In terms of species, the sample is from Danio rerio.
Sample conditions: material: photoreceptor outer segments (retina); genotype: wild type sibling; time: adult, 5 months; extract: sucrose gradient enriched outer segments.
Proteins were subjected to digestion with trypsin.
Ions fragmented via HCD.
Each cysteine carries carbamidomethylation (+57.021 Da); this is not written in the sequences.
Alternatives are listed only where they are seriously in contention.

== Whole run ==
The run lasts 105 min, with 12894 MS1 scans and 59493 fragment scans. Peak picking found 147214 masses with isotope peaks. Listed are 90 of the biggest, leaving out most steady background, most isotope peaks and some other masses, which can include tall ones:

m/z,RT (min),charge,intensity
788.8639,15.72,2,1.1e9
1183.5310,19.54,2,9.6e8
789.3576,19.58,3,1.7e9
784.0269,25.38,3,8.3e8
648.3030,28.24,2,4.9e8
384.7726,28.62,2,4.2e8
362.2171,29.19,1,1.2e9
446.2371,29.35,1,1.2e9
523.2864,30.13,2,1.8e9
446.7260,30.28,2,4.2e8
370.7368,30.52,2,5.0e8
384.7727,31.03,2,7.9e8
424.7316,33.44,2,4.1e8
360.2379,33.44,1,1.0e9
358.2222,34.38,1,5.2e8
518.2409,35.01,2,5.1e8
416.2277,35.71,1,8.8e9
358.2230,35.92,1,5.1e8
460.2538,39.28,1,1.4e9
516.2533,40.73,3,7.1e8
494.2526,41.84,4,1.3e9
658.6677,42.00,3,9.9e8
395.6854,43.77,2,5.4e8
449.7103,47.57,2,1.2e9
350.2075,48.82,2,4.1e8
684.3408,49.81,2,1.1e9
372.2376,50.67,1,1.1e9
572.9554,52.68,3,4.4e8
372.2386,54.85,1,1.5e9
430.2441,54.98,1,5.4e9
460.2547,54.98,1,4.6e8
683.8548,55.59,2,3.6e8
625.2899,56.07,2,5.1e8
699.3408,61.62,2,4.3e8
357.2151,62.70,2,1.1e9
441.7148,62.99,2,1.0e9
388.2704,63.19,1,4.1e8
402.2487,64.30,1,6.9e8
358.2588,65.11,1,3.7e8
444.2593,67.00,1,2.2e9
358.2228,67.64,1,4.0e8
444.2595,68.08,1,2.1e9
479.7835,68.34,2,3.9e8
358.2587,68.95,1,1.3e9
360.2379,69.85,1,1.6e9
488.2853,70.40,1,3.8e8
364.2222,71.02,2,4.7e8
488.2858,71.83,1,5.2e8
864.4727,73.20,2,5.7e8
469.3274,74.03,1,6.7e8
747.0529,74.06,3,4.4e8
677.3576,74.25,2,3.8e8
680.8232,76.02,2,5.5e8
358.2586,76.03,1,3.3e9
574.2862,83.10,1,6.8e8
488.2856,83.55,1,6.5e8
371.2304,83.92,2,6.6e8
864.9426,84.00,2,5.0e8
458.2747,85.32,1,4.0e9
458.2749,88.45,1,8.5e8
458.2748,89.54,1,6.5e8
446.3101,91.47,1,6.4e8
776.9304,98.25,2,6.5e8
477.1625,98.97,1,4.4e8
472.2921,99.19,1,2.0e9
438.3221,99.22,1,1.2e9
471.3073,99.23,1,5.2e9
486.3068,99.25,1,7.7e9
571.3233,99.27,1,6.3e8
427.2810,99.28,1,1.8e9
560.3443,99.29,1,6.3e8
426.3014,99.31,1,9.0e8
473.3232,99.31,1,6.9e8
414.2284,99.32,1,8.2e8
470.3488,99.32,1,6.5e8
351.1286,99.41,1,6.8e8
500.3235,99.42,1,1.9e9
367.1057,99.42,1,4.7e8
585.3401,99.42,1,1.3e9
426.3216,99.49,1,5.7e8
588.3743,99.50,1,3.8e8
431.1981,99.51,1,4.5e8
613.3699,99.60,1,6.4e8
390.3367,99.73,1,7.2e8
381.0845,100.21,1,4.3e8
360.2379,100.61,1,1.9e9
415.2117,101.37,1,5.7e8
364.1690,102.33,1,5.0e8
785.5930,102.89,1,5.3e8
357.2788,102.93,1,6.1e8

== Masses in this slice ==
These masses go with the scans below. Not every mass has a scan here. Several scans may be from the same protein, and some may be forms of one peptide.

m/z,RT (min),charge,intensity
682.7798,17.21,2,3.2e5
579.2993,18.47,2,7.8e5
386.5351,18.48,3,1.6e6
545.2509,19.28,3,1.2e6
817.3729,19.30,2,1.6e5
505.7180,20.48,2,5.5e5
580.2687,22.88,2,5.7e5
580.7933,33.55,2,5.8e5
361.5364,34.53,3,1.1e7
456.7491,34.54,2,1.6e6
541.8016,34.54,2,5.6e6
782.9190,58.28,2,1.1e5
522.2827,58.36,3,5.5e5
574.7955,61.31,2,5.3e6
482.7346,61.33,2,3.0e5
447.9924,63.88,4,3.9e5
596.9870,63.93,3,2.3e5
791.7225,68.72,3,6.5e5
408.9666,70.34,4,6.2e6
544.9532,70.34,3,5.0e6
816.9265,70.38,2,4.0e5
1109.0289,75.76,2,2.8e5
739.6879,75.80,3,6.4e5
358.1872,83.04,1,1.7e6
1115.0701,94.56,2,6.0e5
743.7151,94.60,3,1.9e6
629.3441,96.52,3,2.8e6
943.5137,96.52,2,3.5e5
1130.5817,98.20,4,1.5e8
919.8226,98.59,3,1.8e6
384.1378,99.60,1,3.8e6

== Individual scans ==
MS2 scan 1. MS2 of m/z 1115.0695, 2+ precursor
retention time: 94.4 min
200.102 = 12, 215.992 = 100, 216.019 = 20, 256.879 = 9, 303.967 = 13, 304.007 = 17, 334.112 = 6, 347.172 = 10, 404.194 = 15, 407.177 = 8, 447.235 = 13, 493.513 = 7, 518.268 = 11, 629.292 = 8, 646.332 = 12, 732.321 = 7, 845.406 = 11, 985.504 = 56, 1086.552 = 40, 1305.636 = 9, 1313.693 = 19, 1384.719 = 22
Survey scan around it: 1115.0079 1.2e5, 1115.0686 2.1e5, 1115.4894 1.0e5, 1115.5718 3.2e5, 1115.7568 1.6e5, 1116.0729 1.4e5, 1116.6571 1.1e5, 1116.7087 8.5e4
Best candidate: AQFQQELANITPEIQANWK
Match probability: 0.99
Source protein: MICOS complex subunit MIC60 (immt, Q6PFS4)
Matched peaks: y3 = 447.235, y4 = 518.268, y5 = 646.332, y8 = 985.504, y9 = 1086.552, y11 = 1313.693, y12 = 1384.719, b2 = 200.102, b3 = 347.172, b6 = 732.321, b7 = 845.406, y5-NH3 = 629.292, internal QFQ = 404.194

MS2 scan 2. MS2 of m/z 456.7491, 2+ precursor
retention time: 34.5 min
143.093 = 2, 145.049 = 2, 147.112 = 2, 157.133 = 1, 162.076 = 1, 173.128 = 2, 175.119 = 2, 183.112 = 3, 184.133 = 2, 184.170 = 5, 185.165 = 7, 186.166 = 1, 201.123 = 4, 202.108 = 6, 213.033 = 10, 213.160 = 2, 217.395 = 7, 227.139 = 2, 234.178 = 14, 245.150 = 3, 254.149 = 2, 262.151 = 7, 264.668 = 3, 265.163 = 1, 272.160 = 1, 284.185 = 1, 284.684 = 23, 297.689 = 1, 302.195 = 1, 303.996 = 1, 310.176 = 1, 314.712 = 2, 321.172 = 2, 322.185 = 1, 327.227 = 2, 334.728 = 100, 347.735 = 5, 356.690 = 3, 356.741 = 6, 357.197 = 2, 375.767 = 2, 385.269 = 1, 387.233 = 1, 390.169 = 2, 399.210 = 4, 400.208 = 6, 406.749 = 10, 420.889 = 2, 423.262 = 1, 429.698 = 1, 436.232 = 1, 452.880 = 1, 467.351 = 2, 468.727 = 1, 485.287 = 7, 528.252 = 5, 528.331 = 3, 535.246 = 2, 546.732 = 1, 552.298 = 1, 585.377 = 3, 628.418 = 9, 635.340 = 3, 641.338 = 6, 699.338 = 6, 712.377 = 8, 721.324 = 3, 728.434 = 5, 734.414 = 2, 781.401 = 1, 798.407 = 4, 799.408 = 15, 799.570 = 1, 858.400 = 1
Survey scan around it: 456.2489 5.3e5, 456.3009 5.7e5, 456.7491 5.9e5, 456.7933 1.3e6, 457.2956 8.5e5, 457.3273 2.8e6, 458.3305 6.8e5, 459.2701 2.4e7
Best candidate: ISALEHSR
Match probability: 0.99
Source protein: MICOS complex subunit MIC60 (immt, Q6PFS4)
Matched peaks: y1 = 175.119, y2 = 262.151, y3 = 399.210, y4 = 528.252, y5 = 641.338, y5 2+ = 321.172, y6 = 712.377, y6 2+ = 356.690, y7 = 799.408, y7 2+ = 400.208, b2 = 201.123, b3 = 272.160, y7-H2O = 781.401, b2-H2O = 183.112, b3-H2O = 254.149, a2 = 173.128

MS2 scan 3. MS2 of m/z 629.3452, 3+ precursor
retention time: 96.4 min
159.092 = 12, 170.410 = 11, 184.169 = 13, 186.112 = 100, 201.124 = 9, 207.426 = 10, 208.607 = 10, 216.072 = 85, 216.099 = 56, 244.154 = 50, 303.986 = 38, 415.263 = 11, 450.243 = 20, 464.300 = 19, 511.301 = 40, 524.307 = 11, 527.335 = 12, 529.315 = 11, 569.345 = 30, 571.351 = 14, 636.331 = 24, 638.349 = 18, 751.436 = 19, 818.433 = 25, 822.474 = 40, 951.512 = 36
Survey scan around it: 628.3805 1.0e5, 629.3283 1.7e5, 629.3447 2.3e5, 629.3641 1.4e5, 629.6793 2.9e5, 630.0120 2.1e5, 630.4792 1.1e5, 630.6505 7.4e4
Best candidate: AHQLWLSVEALNYTLK
Match probability: 0.90
Source protein: MICOS complex subunit MIC60 (immt, Q6PFS4)
Matched peaks: y4 = 524.307, y5 = 638.349, y6 = 751.436, y7 = 822.474, y8 = 951.512, b4 = 450.243, b5 = 636.331, b7-H2O = 818.433, immonium W = 159.092

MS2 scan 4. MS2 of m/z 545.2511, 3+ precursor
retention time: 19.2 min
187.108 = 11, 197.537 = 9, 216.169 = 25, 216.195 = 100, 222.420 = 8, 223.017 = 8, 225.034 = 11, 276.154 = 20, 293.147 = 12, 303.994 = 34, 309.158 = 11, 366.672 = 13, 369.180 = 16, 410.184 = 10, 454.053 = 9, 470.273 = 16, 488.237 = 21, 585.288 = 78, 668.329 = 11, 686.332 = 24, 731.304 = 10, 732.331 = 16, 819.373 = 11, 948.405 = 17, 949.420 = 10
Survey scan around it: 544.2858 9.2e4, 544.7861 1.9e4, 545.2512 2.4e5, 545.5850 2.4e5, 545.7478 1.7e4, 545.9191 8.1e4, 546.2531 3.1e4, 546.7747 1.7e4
Best candidate: LREAM[Oxidation]DSETPPDEK
Match probability: 0.99
Source protein: MICOS complex subunit MIC60 (immt, Q6PFS4)
Matched peaks: y2 = 276.154, y4 = 488.237, y5 = 585.288, y5 2+ = 293.147, y6 = 686.332, b4 = 470.273, b5 2+ = 309.158, b6 = 732.331, b6 2+ = 366.672, b7 = 819.373, b7 2+ = 410.184, b8 = 948.405, y6-H2O = 668.329

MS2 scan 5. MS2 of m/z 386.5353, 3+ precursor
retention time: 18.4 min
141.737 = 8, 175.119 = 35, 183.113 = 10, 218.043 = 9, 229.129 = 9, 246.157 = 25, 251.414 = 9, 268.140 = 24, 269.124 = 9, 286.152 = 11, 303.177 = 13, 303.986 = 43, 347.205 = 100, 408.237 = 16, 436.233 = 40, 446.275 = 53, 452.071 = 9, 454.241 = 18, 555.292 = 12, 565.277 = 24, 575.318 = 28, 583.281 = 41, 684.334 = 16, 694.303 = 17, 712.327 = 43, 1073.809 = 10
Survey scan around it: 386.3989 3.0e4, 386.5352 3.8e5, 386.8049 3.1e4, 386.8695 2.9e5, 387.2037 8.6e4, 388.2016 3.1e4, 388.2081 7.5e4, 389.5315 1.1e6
Best candidate: ERPAEEVTAR
Match probability: 0.99
Source protein: MICOS complex subunit MIC60 (immt, Q6PFS4)
Matched peaks: y1 = 175.119, y2 = 246.157, y3 = 347.205, y4 = 446.275, y5 = 575.318, b2 = 286.152, b4 = 454.241, b5 = 583.281, b6 = 712.327, y2-NH3 = 229.129, b2-H2O = 268.140, b2-NH3 = 269.124, b4-H2O = 436.233, b5-H2O = 565.277, a5 = 555.292, a6 = 684.334

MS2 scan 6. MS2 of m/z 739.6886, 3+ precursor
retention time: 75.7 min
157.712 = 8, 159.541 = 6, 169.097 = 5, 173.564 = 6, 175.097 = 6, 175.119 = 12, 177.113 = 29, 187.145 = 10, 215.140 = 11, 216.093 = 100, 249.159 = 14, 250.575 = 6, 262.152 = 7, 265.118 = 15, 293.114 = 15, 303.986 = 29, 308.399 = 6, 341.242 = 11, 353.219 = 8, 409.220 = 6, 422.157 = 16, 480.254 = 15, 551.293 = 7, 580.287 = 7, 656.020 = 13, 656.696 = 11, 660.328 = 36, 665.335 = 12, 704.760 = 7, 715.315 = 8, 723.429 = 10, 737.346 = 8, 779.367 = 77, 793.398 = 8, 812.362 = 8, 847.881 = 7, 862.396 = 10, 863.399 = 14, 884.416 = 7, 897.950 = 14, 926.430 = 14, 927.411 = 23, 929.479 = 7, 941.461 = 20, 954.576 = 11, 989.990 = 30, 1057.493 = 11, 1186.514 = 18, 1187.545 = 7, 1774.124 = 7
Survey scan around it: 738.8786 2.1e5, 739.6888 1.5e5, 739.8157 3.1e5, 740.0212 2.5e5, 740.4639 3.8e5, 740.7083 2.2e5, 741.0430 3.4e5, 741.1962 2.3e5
Best candidate: LTQEQLDTFTLDM[Oxidation]NAAYAR
Match probability: 0.90
Source protein: MICOS complex subunit MIC60 (immt, Q6PFS4)
Matched peaks: y1 = 175.119, y3 = 409.220, y4 = 480.254, y5 = 551.293, y6 = 665.335, y7 = 812.362, y8 = 927.411, b2 = 215.140, y8-CH4SO = 863.399, a2 = 187.145
Probable second peptide in the scan: YEEMFPAFSDSR [z=2] - y2 = 262.152, b2 = 293.114, b3 = 422.157, y7 = 779.367, y8 = 926.430, y10 = 1186.514

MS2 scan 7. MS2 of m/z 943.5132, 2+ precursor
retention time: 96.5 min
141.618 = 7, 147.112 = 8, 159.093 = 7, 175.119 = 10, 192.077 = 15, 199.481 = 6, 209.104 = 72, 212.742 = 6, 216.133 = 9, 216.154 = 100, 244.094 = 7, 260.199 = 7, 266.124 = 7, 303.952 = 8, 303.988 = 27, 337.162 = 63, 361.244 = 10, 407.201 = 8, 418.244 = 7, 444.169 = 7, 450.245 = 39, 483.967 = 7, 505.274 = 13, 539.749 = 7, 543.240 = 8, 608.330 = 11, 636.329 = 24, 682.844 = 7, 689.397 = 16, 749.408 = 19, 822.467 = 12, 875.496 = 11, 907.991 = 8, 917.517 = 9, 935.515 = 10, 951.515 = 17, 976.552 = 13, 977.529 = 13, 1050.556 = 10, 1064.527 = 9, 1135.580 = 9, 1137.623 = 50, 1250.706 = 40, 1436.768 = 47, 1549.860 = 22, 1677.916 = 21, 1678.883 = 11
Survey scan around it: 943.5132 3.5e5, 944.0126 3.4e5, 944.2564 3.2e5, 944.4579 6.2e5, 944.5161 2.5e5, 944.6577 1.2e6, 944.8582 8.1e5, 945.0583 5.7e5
The same neutral mass as scan 3, in a different charge state and at about the same time. Recurring here: scan 3's b4, b5, y7 and y8.
Best candidate: AHQLWLSVEALNYTLK
Match probability: 0.99
Source protein: MICOS complex subunit MIC60 (immt, Q6PFS4)
Matched peaks: y1 = 147.112, y2 = 260.199, y3 = 361.244, y7 = 822.467, y8 = 951.515, y10 = 1137.623, y11 = 1250.706, y12 = 1436.768, y13 = 1549.860, y14 = 1677.916, y15 2+ = 907.991, b2 = 209.104, b3 = 337.162, b4 = 450.245, b5 = 636.329, b6 = 749.408, b8 = 935.515, b10 = 1135.580, a5 = 608.330, internal HQ = 266.124, immonium W = 159.093

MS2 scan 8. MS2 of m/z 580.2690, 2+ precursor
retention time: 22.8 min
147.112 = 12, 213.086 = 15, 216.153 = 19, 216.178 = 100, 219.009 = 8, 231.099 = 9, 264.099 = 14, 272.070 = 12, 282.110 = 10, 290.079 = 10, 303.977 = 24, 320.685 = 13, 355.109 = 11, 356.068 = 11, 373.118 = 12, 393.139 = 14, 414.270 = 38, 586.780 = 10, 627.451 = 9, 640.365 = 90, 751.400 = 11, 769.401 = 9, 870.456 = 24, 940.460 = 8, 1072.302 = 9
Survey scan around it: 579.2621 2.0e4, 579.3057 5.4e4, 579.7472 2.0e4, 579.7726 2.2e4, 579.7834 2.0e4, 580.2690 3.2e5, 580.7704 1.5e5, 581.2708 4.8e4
Best candidate: ECTEPEPAVK
Match probability: 0.99
Source protein: MICOS complex subunit MIC60 (immt, Q6PFS4)
Matched peaks: y1 = 147.112, y4 = 414.270, y6 = 640.365, y6 2+ = 320.685, y7 = 769.401, y8 = 870.456, b2 = 290.079, y7-H2O = 751.400, b2-H2O = 272.070, b3-H2O = 373.118

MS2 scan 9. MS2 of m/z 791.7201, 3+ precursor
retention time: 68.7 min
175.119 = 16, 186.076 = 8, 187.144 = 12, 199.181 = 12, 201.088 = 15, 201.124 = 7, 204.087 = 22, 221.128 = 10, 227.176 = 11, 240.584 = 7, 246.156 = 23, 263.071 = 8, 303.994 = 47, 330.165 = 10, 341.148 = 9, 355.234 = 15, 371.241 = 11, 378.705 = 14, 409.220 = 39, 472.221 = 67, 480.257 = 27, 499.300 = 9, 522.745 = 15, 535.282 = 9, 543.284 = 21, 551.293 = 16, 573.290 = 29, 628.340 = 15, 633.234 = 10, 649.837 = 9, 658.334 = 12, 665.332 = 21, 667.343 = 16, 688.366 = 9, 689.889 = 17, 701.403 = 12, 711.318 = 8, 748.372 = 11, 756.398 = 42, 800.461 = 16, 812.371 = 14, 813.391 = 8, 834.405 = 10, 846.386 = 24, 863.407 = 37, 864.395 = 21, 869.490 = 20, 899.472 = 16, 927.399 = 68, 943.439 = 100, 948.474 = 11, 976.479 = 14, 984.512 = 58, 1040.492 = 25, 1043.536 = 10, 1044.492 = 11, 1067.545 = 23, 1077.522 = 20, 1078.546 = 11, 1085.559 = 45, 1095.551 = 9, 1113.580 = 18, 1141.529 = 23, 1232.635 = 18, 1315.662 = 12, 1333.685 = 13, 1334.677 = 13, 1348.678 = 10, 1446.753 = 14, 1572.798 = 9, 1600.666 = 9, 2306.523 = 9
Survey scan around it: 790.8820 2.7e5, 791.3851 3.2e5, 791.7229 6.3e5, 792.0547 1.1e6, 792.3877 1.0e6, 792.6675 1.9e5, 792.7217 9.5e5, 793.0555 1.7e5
Against scan 6, this peptide measures about 156.09 Da heavier. Shared peaks include scan 6's y1, y3, y4, y5, y6, y7 and y8. Shifted by that mass: that scan's b2 to 371.241 (b3 here).
Best candidate: RLTQEQLDTFTLDM[Oxidation]NAAYAR
Match probability: 0.99
Source protein: MICOS complex subunit MIC60 (immt, Q6PFS4)
Matched peaks: y1 = 175.119, y2 = 246.156, y3 = 409.220, y4 = 480.257, y5 = 551.293, y6 = 665.332, y7 = 812.371, y8 = 927.399, y9 = 1040.492, y10 = 1141.529, b3 = 371.241, b4 = 499.300, b5 = 628.340, b6 = 756.398, b6 2+ = 378.705, b7 = 869.490, b8 = 984.512, b9 = 1085.559, b9 2+ = 543.284, b10 = 1232.635, b11 = 1333.685, b11 2+ = 667.343, b12 = 1446.753, y7-CH4SO = 748.372, y8-CH4SO = 863.407, y9-CH4SO = 976.479, b9-H2O = 1067.545, b11-H2O = 1315.662, b11-H2O 2+ = 658.334, internal DM[Oxidation] = 263.071, internal LDT = 330.165

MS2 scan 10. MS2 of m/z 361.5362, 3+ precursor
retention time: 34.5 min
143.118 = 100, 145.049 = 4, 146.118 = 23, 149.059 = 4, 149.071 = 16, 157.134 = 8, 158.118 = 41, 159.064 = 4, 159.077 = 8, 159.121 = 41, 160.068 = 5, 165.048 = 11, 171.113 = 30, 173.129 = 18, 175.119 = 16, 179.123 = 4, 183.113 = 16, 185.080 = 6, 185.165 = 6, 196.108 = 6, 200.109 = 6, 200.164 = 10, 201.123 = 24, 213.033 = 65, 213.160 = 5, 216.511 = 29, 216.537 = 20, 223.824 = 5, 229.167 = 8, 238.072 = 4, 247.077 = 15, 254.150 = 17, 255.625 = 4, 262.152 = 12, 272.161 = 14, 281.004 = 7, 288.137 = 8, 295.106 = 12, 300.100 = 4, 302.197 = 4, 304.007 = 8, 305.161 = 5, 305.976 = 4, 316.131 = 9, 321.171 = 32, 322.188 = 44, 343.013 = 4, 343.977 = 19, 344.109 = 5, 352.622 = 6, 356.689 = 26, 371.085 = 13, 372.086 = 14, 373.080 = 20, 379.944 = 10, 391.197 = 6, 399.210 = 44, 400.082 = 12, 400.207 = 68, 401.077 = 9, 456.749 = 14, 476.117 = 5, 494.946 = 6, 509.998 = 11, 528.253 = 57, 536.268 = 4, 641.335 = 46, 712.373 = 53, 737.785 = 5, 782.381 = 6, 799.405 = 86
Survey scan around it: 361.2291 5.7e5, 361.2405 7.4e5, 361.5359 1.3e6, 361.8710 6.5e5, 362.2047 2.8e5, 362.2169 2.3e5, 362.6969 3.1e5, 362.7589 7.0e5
Compared with scan 2, the neutral mass is about 170.10 Da heavier. The two peak together, so the shorter may have broken off the longer in the ion source. Shared peaks include that scan's y3, y4, y5, y5 2+, y6, y6 2+, y7 and y7 2+.
Best candidate: AVISALEHSR
Match probability: 0.99
Source protein: MICOS complex subunit MIC60 (immt, Q6PFS4)
Matched peaks: y1 = 175.119, y2 = 262.152, y3 = 399.210, y3 2+ = 200.109, y4 = 528.253, y5 = 641.335, y5 2+ = 321.171, y6 = 712.373, y6 2+ = 356.689, y7 = 799.405, y7 2+ = 400.207, y8 2+ = 456.749, b2 = 171.113, y4-H2O 2+ = 255.625, y7-NH3 = 782.381, y7-H2O 2+ = 391.197, a2 = 143.118, internal SA = 159.077, internal IS-CO = 173.129, internal IS-H2O = 183.113, internal VI-CO = 185.165, internal IS = 201.123, internal VI = 213.160, internal ISA-H2O = 254.150, internal ISA = 272.161

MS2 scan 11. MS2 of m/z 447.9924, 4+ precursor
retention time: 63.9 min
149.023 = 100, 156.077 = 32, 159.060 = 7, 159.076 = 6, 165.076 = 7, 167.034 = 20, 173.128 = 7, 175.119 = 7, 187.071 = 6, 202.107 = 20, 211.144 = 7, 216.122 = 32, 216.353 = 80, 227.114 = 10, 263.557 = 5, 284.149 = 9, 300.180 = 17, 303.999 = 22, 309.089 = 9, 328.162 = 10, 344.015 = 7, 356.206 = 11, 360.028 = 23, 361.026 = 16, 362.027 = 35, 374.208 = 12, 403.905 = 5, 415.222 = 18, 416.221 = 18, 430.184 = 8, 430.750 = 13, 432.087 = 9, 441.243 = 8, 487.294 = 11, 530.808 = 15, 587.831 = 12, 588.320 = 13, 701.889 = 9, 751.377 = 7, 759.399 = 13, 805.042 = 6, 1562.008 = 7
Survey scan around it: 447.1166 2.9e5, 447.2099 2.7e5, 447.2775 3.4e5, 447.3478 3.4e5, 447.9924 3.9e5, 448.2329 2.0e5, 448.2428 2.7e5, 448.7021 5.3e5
Best candidate: LSADDLNSLIAHAHRR
Match probability: 0.90
Source protein: MICOS complex subunit MIC60 (immt, Q6PFS4)
Matched peaks: y1 = 175.119, y6 2+ = 374.208, y7 2+ = 430.750, y8 2+ = 487.294, y9 2+ = 530.808, y10 2+ = 587.831, y12 2+ = 701.889, y13 2+ = 759.399, a2 = 173.128

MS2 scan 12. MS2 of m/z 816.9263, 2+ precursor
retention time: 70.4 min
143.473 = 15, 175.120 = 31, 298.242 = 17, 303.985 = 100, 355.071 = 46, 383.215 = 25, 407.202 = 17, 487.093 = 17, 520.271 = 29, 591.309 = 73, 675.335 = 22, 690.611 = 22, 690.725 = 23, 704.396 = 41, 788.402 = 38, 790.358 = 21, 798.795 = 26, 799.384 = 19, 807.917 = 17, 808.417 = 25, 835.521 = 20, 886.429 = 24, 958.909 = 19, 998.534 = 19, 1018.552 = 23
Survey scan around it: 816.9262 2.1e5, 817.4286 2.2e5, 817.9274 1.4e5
Best candidate: LSADDLNSLIAHAHR
Match probability: 0.90
Source protein: MICOS complex subunit MIC60 (immt, Q6PFS4)
Matched peaks: y1 = 175.120, y3 = 383.215, y4 = 520.271, y5 = 591.309, y6 = 704.396, y9 = 1018.552, parent-H2O 2+ = 807.917, parent-NH3 2+ = 808.417

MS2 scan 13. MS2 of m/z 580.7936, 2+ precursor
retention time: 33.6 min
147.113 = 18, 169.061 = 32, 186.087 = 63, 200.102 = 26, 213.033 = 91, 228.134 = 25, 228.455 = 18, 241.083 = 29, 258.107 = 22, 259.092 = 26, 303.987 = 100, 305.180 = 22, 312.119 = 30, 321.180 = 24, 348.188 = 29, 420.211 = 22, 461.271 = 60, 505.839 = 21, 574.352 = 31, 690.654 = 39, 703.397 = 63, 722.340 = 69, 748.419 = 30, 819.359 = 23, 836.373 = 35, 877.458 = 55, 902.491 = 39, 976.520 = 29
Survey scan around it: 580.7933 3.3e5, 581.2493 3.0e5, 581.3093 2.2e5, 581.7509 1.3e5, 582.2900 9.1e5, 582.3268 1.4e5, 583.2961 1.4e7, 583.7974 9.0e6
Best candidate: EEAQEILNSK
Match probability: 0.99
Source protein: MICOS complex subunit MIC60 (immt, Q6PFS4)
Matched peaks: y1 = 147.113, y3 = 348.188, y4 = 461.271, y5 = 574.352, y6 = 703.397, y8 = 902.491, b2 = 259.092, b2-H2O = 241.083, b3-H2O = 312.119

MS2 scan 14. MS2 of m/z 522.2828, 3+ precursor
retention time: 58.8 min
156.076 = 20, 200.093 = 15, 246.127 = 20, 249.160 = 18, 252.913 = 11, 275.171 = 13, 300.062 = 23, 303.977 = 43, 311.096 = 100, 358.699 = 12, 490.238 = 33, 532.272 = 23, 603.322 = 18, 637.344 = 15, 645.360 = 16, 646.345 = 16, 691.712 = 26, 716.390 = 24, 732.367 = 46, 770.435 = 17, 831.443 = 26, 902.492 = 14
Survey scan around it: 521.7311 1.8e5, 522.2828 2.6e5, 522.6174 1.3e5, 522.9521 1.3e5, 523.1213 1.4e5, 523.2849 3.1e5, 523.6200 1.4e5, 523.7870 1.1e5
Best candidate: EQIHIEVALEQQK
Match probability: 0.90
Source protein: MICOS complex subunit MIC60 (immt, Q6PFS4)
Matched peaks: y2 = 275.171, y4 = 532.272, y5 = 645.360, y6 = 716.390, y6 2+ = 358.699, b4-H2O = 490.238, b5-H2O = 603.322, b6-H2O = 732.367, b7-H2O = 831.443

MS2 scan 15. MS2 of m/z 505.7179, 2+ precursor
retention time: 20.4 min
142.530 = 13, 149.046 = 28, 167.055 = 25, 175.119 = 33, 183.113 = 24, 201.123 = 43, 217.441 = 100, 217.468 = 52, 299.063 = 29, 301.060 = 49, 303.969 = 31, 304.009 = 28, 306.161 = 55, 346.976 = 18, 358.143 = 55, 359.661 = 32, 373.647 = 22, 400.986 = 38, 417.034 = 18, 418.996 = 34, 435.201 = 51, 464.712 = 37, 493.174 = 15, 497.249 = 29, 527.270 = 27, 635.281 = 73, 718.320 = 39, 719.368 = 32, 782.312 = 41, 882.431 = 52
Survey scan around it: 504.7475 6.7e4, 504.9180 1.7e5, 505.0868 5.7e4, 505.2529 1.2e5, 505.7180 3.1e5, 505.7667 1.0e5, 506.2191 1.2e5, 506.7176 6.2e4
Best candidate: EVM[Oxidation]EAEMR
Match probability: 0.99
Source protein: MICOS complex subunit MIC60 (immt, Q6PFS4)
Matched peaks: y1 = 175.119, y2 = 306.161, y3 = 435.201, y5 = 635.281, y6 = 782.312, y6-CH4SO = 718.320, b3-H2O = 358.143, a2 = 201.123

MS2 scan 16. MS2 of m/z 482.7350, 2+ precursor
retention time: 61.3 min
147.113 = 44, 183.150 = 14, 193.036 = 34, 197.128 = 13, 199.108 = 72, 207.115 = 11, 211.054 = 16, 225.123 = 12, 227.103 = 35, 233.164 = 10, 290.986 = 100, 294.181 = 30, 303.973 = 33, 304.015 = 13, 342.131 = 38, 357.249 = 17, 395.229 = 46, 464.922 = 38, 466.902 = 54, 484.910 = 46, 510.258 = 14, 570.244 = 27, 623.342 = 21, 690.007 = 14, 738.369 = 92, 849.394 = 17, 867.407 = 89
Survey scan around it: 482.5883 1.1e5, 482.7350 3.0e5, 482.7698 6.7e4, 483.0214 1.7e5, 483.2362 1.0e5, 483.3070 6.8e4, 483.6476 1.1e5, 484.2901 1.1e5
Best candidate: PEDLDTFK
Match probability: 0.98
Source protein: MICOS complex subunit MIC60 (immt, Q6PFS4)
Matched peaks: y1 = 147.113, y2 = 294.181, y3 = 395.229, y4 = 510.258, y5 = 623.342, y6 = 738.369, y7 = 867.407, b2 = 227.103, b3 = 342.131, b5 = 570.244, y7-H2O = 849.394, a2 = 199.108

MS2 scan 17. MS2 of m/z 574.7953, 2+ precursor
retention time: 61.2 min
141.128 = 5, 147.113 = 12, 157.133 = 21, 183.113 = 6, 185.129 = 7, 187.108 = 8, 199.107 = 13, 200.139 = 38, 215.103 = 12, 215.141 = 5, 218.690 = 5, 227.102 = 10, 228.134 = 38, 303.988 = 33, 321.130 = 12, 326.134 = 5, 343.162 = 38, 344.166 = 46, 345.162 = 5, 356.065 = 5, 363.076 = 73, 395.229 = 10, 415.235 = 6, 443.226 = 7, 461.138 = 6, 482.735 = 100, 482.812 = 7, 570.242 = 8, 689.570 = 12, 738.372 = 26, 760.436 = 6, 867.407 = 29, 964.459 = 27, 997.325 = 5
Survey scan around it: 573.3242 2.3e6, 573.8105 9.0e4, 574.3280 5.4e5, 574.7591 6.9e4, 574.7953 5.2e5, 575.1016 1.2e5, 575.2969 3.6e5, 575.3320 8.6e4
Compared with scan 16, this peptide measures about 184.12 Da heavier. The two peak together, so the shorter may have broken off the longer in the ion source. Recurring here: scan 16's y1, y3, y6 and y7.
Best candidate: LAPEDLDTFK
Match probability: 0.99
Source protein: MICOS complex subunit MIC60 (immt, Q6PFS4)
Matched peaks: y1 = 147.113, y3 = 395.229, y6 = 738.372, y7 = 867.407, y8 = 964.459, y8 2+ = 482.735, b2 = 185.129, a2 = 157.133, internal PEDLD = 570.242

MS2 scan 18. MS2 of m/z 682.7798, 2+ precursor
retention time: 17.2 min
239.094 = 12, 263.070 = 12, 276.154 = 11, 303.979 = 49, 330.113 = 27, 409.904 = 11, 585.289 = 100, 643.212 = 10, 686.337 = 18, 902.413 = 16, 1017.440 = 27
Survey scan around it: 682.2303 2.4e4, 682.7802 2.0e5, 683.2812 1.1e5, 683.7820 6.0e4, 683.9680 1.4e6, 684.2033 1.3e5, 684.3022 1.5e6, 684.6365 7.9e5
Compared with scan 4, this peptide measures about 269.19 Da lighter. Recurring here: scan 4's y2, y5 and y6.
Best candidate: EAM[Oxidation]DSETPPDEK
Match probability: 0.90
Source protein: MICOS complex subunit MIC60 (immt, Q6PFS4)
Matched peaks: y2 = 276.154, y5 = 585.289, y6 = 686.337, y8 = 902.413, y9 = 1017.440, b3-H2O = 330.113, internal M[Oxidation]D = 263.070

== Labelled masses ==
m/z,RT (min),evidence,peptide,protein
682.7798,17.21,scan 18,EAM[Oxidation]DSETPPDEK,immt
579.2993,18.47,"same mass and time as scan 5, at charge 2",ERPAEEVTAR,immt
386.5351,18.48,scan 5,ERPAEEVTAR,immt
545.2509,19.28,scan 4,LREAM[Oxidation]DSETPPDEK,immt
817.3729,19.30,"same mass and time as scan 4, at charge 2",LREAM[Oxidation]DSETPPDEK,immt
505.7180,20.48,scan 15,EVM[Oxidation]EAEMR,immt
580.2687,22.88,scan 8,ECTEPEPAVK,immt
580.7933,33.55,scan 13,EEAQEILNSK,immt
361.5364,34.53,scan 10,AVISALEHSR,immt
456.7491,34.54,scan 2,ISALEHSR,immt
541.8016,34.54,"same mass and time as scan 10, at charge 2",AVISALEHSR,immt
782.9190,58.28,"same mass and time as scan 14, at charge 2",EQIHIEVALEQQK,immt
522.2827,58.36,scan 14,EQIHIEVALEQQK,immt
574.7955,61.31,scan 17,LAPEDLDTFK,immt
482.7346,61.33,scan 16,PEDLDTFK,immt
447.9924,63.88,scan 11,LSADDLNSLIAHAHRR,immt
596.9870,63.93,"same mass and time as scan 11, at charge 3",LSADDLNSLIAHAHRR,immt
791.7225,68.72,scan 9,RLTQEQLDTFTLDM[Oxidation]NAAYAR,immt
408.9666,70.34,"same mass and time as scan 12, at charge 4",LSADDLNSLIAHAHR,immt
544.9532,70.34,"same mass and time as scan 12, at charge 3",LSADDLNSLIAHAHR,immt
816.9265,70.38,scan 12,LSADDLNSLIAHAHR,immt
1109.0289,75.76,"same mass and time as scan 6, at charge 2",LTQEQLDTFTLDM[Oxidation]NAAYAR,immt
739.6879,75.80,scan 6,LTQEQLDTFTLDM[Oxidation]NAAYAR,immt
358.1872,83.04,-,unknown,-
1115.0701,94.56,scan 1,AQFQQELANITPEIQANWK,immt
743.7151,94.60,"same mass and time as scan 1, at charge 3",AQFQQELANITPEIQANWK,immt
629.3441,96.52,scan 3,AHQLWLSVEALNYTLK,immt
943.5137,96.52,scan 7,AHQLWLSVEALNYTLK,immt
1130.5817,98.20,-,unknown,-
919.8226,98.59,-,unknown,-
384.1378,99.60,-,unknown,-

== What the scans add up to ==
- Scans 1, 2, 3, 4, 5, 6, 7, 8, 9, 10, 11, 12, 13, 14, 15, 16, 17 and 18: 17 peptides of MICOS complex subunit MIC60 (immt, Q6PFS4). These scans cover residues 195-214, 265-278, 373-391, 397-412, 427-439, 449-458, 474-481, 508-517, 527-546, 567-582 and 681-690 of its 757 residues.